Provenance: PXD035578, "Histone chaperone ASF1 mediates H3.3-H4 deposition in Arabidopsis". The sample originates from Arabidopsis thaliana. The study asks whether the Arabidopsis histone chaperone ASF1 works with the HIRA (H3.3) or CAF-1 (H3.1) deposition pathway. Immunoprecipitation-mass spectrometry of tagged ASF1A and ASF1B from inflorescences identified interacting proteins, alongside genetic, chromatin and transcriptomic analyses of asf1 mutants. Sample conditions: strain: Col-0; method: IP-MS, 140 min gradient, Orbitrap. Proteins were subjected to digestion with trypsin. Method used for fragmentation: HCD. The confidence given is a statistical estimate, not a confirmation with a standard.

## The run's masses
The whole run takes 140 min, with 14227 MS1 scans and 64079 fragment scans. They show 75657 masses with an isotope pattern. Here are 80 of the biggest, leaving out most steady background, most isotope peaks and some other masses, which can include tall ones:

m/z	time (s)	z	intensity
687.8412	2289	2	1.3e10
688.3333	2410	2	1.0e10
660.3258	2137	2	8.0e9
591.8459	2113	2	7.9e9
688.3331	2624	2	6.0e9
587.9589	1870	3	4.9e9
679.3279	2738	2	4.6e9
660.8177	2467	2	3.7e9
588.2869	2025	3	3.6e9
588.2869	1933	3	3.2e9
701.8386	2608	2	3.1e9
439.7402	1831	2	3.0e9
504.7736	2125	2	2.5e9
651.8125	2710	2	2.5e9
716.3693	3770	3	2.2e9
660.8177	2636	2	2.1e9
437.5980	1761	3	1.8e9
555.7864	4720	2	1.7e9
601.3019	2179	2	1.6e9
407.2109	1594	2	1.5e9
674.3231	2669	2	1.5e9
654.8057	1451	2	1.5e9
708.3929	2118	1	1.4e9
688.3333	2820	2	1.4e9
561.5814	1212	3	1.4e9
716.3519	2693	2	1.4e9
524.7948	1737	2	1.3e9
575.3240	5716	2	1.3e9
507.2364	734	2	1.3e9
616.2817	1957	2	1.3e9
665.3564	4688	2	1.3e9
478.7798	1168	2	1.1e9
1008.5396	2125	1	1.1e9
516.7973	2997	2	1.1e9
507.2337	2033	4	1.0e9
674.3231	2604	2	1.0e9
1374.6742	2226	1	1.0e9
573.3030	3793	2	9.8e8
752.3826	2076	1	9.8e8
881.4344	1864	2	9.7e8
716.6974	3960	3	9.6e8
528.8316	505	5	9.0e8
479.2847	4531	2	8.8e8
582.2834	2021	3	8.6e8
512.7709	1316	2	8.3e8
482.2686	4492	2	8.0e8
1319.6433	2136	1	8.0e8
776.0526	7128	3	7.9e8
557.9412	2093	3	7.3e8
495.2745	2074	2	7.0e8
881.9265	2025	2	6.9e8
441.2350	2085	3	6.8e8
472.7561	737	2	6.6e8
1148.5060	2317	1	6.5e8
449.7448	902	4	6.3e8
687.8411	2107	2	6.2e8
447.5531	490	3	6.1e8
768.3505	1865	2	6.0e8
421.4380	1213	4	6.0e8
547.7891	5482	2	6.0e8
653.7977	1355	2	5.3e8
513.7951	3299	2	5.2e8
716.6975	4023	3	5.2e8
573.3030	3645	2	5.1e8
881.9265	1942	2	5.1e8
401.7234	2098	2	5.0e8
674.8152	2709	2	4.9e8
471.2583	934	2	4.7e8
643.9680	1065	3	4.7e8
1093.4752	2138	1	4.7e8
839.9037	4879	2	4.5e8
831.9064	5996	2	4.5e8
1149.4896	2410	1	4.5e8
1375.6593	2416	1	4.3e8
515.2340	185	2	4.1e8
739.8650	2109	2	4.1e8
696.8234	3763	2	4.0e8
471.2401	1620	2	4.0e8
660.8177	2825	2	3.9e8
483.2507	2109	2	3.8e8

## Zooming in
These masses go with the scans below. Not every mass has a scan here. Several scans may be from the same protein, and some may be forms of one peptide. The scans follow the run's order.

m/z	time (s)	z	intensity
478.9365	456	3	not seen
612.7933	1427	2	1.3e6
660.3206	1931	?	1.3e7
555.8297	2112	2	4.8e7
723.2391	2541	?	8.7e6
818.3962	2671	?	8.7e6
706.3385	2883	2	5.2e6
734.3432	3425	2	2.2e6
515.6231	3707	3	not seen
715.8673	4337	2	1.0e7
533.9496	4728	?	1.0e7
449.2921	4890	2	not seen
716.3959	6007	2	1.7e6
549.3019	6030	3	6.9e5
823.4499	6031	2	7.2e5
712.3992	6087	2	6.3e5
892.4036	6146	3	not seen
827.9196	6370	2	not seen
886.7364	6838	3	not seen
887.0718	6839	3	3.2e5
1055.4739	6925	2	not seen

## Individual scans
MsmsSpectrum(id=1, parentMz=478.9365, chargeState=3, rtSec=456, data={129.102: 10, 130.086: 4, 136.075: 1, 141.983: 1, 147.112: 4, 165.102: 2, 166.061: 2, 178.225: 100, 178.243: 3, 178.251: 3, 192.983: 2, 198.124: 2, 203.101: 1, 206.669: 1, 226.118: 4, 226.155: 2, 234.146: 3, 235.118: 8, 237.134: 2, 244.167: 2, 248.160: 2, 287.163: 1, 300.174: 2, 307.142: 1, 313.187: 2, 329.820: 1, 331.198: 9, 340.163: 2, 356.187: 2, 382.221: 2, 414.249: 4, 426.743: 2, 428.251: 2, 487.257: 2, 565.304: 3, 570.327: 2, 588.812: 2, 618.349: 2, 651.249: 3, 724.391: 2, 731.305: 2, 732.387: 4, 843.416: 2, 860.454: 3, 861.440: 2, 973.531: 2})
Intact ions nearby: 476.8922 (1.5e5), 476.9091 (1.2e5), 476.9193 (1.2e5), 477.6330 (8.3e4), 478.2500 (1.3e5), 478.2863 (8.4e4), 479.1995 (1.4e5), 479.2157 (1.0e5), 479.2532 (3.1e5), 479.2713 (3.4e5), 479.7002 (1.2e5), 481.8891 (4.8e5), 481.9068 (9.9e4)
Peptide matches:
* KPHVHVATPHPSK	99%
Source protein: Histone deacetylase HDT3 (HDT3, Q9LZR5)
Ion assignments:
y1-H2O 129.102
y3 331.198
y1 147.112
y1-NH3 130.086
y4-NH3++ 226.118
y2 234.146
y5 565.304
y9 973.531
y3-H2O 313.187
b5++ 300.174
b8-H2O++ 426.743
y9++ 487.257
b2 226.155

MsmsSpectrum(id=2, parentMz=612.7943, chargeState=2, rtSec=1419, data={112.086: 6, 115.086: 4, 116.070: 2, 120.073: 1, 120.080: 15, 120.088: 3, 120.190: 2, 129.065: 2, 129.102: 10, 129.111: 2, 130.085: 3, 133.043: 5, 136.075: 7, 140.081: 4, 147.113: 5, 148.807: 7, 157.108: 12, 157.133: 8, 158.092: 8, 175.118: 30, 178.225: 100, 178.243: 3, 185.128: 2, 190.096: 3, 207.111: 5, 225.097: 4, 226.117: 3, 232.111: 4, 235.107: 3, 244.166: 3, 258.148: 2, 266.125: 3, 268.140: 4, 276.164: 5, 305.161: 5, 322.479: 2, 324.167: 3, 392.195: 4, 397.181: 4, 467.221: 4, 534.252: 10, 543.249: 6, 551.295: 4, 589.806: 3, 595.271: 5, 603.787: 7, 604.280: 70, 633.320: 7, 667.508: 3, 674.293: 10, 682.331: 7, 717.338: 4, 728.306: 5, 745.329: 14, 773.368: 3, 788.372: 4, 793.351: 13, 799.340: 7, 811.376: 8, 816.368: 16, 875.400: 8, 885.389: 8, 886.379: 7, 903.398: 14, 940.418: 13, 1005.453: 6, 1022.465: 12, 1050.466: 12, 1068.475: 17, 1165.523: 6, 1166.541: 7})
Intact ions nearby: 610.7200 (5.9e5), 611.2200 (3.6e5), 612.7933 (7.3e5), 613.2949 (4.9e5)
Peptide matches:
* RQEEMAASFR	99%
Source protein: Cell division cycle 5-like protein (CDC5, P92948)
Ion assignments:
prec-NH3++ 604.280
y1 175.118
y9 1068.475
b7 816.368
imm. F 120.080
b6 745.329
b8 903.398
y8 940.418
a9 1022.465
y1-H2O 157.108
b9 1050.466
b5 674.293
b8-H2O 885.389
a8 875.400
y7 811.376
y1-NH3 158.092
y6 682.331
prec-H2O++ 603.787
b8-NH3 886.379
b7-NH3 799.340
imm. R-NH3 112.086
b4 543.249
y2-NH3 305.161
internal SF-CO 207.111
b6-NH3 728.306
y5 551.295
a7 788.372
y3-NH3 392.195
b3-NH3 397.181
a6 717.338
b2-NH3 268.140
internal SF 235.107
a1 129.111

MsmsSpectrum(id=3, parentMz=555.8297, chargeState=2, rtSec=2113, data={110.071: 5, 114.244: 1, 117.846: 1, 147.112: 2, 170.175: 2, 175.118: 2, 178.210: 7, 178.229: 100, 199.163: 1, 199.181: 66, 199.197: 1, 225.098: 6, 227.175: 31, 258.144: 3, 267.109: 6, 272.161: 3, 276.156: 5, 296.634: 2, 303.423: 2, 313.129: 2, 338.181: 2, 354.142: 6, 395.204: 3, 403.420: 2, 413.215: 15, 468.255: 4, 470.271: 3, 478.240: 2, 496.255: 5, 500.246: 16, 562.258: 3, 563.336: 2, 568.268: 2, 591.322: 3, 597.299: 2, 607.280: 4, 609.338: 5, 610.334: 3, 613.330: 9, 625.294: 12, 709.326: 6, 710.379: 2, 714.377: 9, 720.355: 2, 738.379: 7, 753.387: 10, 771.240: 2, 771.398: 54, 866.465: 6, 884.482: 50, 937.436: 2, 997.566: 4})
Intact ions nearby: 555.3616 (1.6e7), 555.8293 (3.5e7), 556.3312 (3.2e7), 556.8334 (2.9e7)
Peptide matches:
* LLIGTLSHEK	99%
Source protein: Histone deacetylase HDT3 (HDT3, Q9LZR5)
Ion assignments:
a2 199.181
y7 771.398
y8 884.482
b2 227.175
y4 500.246
y3 413.215
y7-H2O 753.387
y6 714.377
y5 613.330
y8-H2O 866.465
internal SH 225.098
internal HE 267.109
internal SHE 354.142
imm. H 110.071
y2 276.156
y9 997.566
y2-H2O 258.144
y3-H2O 395.204
internal IGT 272.161
internal LSH 338.181
y1 147.112

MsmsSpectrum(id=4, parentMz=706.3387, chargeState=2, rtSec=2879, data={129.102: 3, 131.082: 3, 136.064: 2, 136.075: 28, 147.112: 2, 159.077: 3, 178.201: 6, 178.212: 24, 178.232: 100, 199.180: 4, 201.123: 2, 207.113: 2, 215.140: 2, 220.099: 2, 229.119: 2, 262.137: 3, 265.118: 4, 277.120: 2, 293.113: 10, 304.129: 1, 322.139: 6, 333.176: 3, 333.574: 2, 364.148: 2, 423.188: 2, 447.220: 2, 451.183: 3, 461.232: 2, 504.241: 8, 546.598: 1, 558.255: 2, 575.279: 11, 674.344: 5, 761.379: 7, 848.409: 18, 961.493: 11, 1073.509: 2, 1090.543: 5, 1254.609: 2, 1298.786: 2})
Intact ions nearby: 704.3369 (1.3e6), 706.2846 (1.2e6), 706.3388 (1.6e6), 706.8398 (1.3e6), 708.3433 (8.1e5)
Peptide matches:
* SAYELSSVAGNADK	99%
Source protein: Cell division cycle 5-like protein (CDC5, P92948)
Ion assignments:
imm. Y 136.075
y9 848.409
y6 575.279
y10 961.493
internal YE 293.113
y5 504.241
y8 761.379
b3 322.139
y11 1090.543
y7 674.344
internal YE-CO 265.118
y1-H2O 129.102
b2 159.077
b4 451.183
a2 131.082
y3 333.176
y2 262.137
internal LS 201.123
y11-NH3 1073.509
y4 447.220
internal AYE 364.148
y6-NH3 558.255
a4 423.188
y1 147.112
b3-H2O 304.129

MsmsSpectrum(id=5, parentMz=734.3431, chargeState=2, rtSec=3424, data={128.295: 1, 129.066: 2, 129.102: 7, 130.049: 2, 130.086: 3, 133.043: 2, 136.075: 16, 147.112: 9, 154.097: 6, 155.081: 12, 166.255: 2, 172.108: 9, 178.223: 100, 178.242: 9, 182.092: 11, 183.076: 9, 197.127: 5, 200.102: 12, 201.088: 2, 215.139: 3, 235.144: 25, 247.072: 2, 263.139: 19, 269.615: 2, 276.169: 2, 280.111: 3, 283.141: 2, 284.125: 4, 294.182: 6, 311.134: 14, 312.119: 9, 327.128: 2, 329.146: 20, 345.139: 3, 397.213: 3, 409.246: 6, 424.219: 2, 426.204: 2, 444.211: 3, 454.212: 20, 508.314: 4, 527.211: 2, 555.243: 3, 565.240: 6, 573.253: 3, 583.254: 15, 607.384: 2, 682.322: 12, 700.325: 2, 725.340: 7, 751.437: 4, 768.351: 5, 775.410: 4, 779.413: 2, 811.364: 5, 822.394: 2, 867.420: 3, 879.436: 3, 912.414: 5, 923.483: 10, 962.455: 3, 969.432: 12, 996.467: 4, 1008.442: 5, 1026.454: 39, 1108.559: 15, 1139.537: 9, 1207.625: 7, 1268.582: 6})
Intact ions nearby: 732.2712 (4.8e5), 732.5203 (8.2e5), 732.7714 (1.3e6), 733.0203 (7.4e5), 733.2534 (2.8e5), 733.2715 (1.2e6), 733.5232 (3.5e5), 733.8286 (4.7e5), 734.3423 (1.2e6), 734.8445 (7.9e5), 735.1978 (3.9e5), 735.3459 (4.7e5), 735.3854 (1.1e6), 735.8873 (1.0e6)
Peptide matches:
* QAEIGGTEVEC(cam)FK	99%
Source protein: Cell division cycle 5-like protein (CDC5, P92948)
Ion assignments:
y9 1026.454
y3 454.212
b3 329.146
y4 583.254
b3-H2O 311.134
y5 682.322
b2 200.102
y8 969.432
b2-H2O 182.092
y10 1139.537
y1 147.112
b3-NH3 312.119
b2-NH3 183.076
a2 172.108
y1-H2O 129.102
prec-H2O++ 725.340
y11 1268.582
y4-H2O 565.240
y2 294.182
b8-H2O 768.351
y6 811.364
y9-H2O 1008.442
y7 912.414
b10-H2O 996.467
y1-NH3 130.086
internal GGTE 345.139
b9-H2O 867.420
b4-H2O 424.219
internal AE 201.088
imm. C(cam) 133.043
y2-H2O 276.169

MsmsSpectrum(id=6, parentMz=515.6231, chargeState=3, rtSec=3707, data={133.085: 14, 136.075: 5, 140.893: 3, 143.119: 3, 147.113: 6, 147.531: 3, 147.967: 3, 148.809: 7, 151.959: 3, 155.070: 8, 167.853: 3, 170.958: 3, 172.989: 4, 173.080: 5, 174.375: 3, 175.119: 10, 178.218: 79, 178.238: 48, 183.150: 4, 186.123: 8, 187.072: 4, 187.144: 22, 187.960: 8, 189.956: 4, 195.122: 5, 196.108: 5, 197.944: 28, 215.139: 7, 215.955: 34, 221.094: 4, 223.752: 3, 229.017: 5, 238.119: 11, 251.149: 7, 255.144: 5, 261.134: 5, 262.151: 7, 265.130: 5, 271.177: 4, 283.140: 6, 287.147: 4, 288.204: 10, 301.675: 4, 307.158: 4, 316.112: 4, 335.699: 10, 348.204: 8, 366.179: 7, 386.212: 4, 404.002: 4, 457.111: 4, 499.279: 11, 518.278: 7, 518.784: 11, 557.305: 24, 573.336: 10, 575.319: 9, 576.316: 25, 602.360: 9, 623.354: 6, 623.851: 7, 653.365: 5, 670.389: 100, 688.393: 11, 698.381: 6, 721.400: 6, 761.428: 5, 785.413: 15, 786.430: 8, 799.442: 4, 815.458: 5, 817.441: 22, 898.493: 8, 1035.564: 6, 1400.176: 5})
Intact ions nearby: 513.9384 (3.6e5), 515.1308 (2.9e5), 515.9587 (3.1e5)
Peptide matches:
* NGKPLHLDPGLDRL	99%
Source protein: Histone deacetylase HDT3 (HDT3, Q9LZR5)
Ion assignments:
y6 670.389
internal PLHLD 576.316
y7 785.413
y4-NH3 499.279
y5 573.336
y6++ 335.699
y2 288.204
y8 898.493
internal PLH 348.204
y11++ isotope 623.851
y9++ 518.278
internal HLD 366.179
y9 1035.564
b3-NH3 283.140
b13-H2O++ 698.381
y11++ 623.354
y6-NH3 653.365
y2-NH3 271.177

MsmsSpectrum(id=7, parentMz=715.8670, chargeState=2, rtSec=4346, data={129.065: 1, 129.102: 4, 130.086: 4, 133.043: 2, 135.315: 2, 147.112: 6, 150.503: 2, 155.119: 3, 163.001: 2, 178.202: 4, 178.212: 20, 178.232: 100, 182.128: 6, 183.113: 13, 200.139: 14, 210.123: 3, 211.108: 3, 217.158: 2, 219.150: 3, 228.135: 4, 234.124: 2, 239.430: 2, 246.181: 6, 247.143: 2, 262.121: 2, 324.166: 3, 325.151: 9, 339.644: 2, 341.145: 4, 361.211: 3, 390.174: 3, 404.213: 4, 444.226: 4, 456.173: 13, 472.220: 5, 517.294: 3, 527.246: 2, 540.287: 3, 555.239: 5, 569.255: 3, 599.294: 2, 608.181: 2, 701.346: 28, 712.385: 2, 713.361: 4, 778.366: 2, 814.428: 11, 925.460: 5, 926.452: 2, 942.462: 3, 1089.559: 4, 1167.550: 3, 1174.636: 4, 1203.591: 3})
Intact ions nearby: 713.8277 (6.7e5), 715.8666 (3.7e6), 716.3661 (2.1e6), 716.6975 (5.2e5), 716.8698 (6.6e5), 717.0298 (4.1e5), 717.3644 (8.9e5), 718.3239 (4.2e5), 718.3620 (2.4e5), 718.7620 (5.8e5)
Peptide matches:
* QVNFQLPNEDVK	99%
Source protein: Histone deacetylase HDT3 (HDT3, Q9LZR5)
Ion assignments:
y6 701.346
a2 200.139
internal PNED 456.173
y7 814.428
b3-NH3 325.151
y2 246.181
y1 147.112
internal PNEDV 555.239
b4-NH3 472.220
y8-NH3 925.460
b2 228.135
internal PNE 341.145
y1-NH3 130.086
b6-NH3 713.361
y1-H2O 129.102
y9 1089.559
y10 1203.591
b2-NH3 211.108
b2-H2O 210.123
b10-H2O 1167.550
y3 361.211
b3-H2O 324.166
b5-H2O 599.294
b6-H2O 712.385

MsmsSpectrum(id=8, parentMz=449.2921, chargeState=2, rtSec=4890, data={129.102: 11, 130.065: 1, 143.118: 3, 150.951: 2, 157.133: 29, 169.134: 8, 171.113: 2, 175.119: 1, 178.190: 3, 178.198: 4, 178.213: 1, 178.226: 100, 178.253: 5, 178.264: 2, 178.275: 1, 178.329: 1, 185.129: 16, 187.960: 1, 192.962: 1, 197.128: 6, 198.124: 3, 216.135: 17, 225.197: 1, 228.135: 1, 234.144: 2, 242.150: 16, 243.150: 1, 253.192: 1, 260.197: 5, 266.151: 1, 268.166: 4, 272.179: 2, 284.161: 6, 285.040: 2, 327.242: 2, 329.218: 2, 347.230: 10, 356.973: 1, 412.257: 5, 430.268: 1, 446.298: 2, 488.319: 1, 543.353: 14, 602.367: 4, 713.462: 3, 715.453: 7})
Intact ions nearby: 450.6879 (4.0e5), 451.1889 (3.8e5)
Peptide matches:
* ALGLPVSKL	99%
Source protein: Glycerate dehydrogenase HPR, peroxisomal (HPR, Q9C9W5)
Ion assignments:
a2 157.133
b2 185.129
b3 242.150
y5 543.353
y3 347.230
internal PVS 284.161
internal PVSK 412.257
y2 260.197
internal GLP 268.166
y7 713.462
y4 446.298
y3-H2O 329.218
y5++ 272.179
internal PVS-H2O 266.151

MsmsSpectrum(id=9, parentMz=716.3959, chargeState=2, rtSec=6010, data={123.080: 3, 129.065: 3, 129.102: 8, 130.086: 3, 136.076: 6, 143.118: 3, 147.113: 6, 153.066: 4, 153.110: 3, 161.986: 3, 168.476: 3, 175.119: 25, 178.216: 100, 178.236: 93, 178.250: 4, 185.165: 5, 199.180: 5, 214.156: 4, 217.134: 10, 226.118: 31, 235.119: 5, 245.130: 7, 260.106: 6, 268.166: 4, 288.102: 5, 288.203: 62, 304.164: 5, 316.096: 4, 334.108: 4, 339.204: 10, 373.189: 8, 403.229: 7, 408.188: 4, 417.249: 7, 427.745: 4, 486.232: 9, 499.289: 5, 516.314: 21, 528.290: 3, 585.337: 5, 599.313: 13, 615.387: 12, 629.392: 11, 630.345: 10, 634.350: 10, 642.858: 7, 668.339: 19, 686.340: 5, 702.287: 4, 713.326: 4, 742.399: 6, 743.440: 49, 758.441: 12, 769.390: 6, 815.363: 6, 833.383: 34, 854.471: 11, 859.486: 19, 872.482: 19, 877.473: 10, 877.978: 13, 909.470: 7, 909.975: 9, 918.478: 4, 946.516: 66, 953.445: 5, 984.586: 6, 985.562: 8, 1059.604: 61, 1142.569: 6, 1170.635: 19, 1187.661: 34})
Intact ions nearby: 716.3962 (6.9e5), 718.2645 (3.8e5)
Peptide matches:
* FPQLSTEIVLER	99%
Source protein: Histone deacetylase HDT3 (HDT3, Q9LZR5)
Ion assignments:
y8 946.516
y9 1059.604
y10 1187.661
y1 175.119
y4 516.314
y10-NH3 1170.635
y7 859.486
y6 758.441
y5 629.392
a2 217.134
internal PQL 339.204
y11-NH3++ 634.350
b3 373.189
b2 245.130
y11++ 642.858
y3 417.249
y4-NH3 499.289
y10-H2O++ 585.337
y2 304.164

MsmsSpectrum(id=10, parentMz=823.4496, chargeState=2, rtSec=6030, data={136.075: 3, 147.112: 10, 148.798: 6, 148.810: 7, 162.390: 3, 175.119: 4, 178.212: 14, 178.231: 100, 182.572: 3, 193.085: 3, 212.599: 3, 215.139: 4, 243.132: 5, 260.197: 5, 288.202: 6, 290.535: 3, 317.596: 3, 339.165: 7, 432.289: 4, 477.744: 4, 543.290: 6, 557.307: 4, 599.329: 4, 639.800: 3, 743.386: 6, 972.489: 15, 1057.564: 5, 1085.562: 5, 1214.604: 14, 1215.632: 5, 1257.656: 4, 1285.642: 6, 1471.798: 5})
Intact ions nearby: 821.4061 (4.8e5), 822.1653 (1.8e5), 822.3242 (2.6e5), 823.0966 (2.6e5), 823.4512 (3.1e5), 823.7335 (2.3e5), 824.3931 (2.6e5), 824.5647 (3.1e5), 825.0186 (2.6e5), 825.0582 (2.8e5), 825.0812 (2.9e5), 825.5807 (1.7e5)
Peptide matches:
* RAETVWTQIEATLK	99%
Source protein: Cell division cycle 5-like protein (CDC5, P92948)
Ion assignments:
b8 972.489
b10 1214.604
y1 147.112
b6 743.386
b11 1285.642
b9++ 543.290
y13-H2O 1471.798
b9 1085.562
y2 260.197
y4 432.289
b5 557.307
b8-H2O++ 477.744
a11 1257.656

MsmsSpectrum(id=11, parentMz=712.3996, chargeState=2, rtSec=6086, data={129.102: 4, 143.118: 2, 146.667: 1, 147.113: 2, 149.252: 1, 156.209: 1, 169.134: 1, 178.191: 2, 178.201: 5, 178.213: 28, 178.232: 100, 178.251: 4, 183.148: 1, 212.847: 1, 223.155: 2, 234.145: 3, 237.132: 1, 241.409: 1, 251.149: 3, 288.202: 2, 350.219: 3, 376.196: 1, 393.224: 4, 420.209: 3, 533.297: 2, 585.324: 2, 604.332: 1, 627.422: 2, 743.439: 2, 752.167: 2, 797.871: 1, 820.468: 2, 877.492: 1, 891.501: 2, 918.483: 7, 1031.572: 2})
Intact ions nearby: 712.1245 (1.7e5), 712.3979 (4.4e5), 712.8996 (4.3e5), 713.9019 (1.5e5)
Peptide matches:
* (carb)-LVHISQVALGESK	75%
Source protein: Histone deacetylase HDT3 (HDT3, Q9LZR5), if the peptide is right
Ion assignments:
y9 918.483
a1 129.102
b3 393.224
y4 420.209
y2 234.145
y10 1031.572
y5 533.297
b7 820.468
y1 147.113
b8 891.501
y6 604.332

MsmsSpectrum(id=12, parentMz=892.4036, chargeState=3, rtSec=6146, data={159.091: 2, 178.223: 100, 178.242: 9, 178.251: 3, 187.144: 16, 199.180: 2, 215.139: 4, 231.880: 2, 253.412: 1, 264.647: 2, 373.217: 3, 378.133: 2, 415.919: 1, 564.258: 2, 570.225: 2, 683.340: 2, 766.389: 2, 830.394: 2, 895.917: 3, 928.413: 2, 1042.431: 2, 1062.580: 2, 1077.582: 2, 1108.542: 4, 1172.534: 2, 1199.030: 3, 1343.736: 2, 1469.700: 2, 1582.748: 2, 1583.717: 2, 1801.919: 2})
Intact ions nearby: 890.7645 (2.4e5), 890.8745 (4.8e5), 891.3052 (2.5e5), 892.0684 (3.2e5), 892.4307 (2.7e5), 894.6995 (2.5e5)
Peptide matches:
* TLDDFVEAHNTC(cam)VNDLM(ox)YFPTR isolated at M+1	60%
Source protein: Cell division cycle 5-like protein (CDC5, P92948), if the peptide is right
Ion assignments:
a2 187.144
b2 215.139
y9-CH4SO 1108.542
y3 373.217
y5 683.340
y6-CH4SO 766.389
y6 830.394
y9 1172.534

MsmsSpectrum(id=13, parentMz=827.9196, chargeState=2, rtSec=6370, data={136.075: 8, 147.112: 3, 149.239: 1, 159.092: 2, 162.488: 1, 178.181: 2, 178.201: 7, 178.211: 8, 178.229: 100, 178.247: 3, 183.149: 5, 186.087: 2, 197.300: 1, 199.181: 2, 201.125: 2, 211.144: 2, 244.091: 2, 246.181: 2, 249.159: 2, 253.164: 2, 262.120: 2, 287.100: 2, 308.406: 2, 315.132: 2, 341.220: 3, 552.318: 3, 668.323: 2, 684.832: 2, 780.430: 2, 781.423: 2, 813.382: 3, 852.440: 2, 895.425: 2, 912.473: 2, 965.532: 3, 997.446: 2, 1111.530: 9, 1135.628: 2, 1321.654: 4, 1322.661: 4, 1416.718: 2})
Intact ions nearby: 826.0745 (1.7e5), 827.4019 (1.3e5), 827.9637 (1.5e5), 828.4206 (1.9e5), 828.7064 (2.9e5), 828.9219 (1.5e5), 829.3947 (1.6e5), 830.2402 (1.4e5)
Peptide matches:
* FNEEAVLALYSGDVK	90%
Source protein: Isoleucine--tRNA ligase, cytoplasmic (At4g10320, F4JLM5)
Ion assignments:
imm. Y 136.075
y9 965.532
y1 147.112
y7 781.423
b2 262.120
y6 668.323
y11 1135.628
y8 852.440
y2 246.181

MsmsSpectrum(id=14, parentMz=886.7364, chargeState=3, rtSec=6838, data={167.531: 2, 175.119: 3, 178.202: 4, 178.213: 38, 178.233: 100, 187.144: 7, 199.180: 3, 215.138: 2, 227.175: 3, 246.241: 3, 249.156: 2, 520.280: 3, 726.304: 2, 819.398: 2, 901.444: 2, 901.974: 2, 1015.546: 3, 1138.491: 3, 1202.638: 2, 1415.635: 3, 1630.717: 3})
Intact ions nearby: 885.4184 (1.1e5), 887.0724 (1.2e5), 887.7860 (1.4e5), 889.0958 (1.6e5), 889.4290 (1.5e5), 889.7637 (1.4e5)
Peptide matches:
* TLDDFVEAHNTC(cam)VNDLMYFPTR	60%
Source protein: Cell division cycle 5-like protein (CDC5, P92948), if the peptide is right
Ion assignments:
a2 187.144
y13 1630.717
y4 520.280
y1 175.119
y11 1415.635
b2 215.138

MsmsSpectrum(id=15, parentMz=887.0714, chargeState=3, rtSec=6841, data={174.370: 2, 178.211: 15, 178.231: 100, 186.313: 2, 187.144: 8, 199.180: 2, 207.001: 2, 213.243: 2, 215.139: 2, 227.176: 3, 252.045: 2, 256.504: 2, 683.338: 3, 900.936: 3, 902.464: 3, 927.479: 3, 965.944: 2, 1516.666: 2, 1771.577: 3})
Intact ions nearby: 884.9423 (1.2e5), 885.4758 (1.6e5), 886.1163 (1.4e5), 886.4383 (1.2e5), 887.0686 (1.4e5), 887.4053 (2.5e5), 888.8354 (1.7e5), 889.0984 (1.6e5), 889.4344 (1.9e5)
Peptide matches:
* TLDDFVEAHNTC(cam)VNDLMYFPTR isolated at M+1	60%
Source protein: Cell division cycle 5-like protein (CDC5, P92948), if the peptide is right
Ion assignments:
a2 187.144
y5 683.338
y7 927.479
y12 1516.666
b2 215.139

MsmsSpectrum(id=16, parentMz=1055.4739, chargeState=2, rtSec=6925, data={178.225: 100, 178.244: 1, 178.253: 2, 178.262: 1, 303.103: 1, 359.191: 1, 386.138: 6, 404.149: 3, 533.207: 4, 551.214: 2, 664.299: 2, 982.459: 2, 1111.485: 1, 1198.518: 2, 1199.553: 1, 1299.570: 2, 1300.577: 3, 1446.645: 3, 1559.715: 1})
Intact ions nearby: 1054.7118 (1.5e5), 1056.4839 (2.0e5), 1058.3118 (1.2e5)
Peptide matches:
* (ac)-METFLFTSESVNEGHPDK	99%
Source protein: S-adenosylmethionine synthase 3 (METK3, Q9SJL8) (or a close relative)
Ion assignments:
b3-H2O 386.138
b4-H2O 533.207
y13 1446.645
y12 isotope 1300.577
b3 404.149
b5 664.299
y12 1299.570
y11 1198.518
b4 551.214
y9 982.459
b2 303.103
y3 359.191
y10 1111.485
y14 1559.715

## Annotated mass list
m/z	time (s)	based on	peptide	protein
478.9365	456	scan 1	KPHVHVATPHPSK	HDT3
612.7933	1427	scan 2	RQEEMAASFR	CDC5
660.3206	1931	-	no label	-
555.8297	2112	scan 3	LLIGTLSHEK	HDT3
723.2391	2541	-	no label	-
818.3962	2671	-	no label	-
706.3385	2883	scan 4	SAYELSSVAGNADK	CDC5
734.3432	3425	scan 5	QAEIGGTEVEC(cam)FK	CDC5
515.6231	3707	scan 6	NGKPLHLDPGLDRL	HDT3
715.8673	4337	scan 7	QVNFQLPNEDVK	HDT3
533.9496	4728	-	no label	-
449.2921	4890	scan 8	ALGLPVSKL	HPR
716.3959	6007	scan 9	FPQLSTEIVLER	HDT3
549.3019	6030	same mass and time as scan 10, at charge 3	RAETVWTQIEATLK	CDC5
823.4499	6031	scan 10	RAETVWTQIEATLK	CDC5
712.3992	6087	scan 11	(carb)-LVHISQVALGESK (uncertain)	HDT3, if the peptide is right
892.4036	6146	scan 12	TLDDFVEAHNTC(cam)VNDLM(ox)YFPTR isolated at M+1 (uncertain)	CDC5, if the peptide is right
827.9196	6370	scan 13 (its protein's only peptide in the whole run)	FNEEAVLALYSGDVK	At4g10320 (rests on one peptide)
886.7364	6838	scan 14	TLDDFVEAHNTC(cam)VNDLMYFPTR (uncertain)	CDC5, if the peptide is right
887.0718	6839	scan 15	TLDDFVEAHNTC(cam)VNDLMYFPTR isolated at M+1 (uncertain)	CDC5, if the peptide is right
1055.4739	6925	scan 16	(ac)-METFLFTSESVNEGHPDK	METK3 (or a close relative)

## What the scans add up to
- Scans 1, 3, 6, 7 and 9: 5 peptides of Histone deacetylase HDT3 (HDT3, Q9LZR5). These scans cover residues 10-23, 53-74, 124-135 and 228-240 of its 294 residues. Scan 11 may belong here too.
- Scans 2, 4, 5 and 10: 4 peptides of Cell division cycle 5-like protein (CDC5, P92948). These scans cover residues 676-689, 728-754 and 758-767 of its 844 residues. Scans 12, 14 and 15 may belong here too.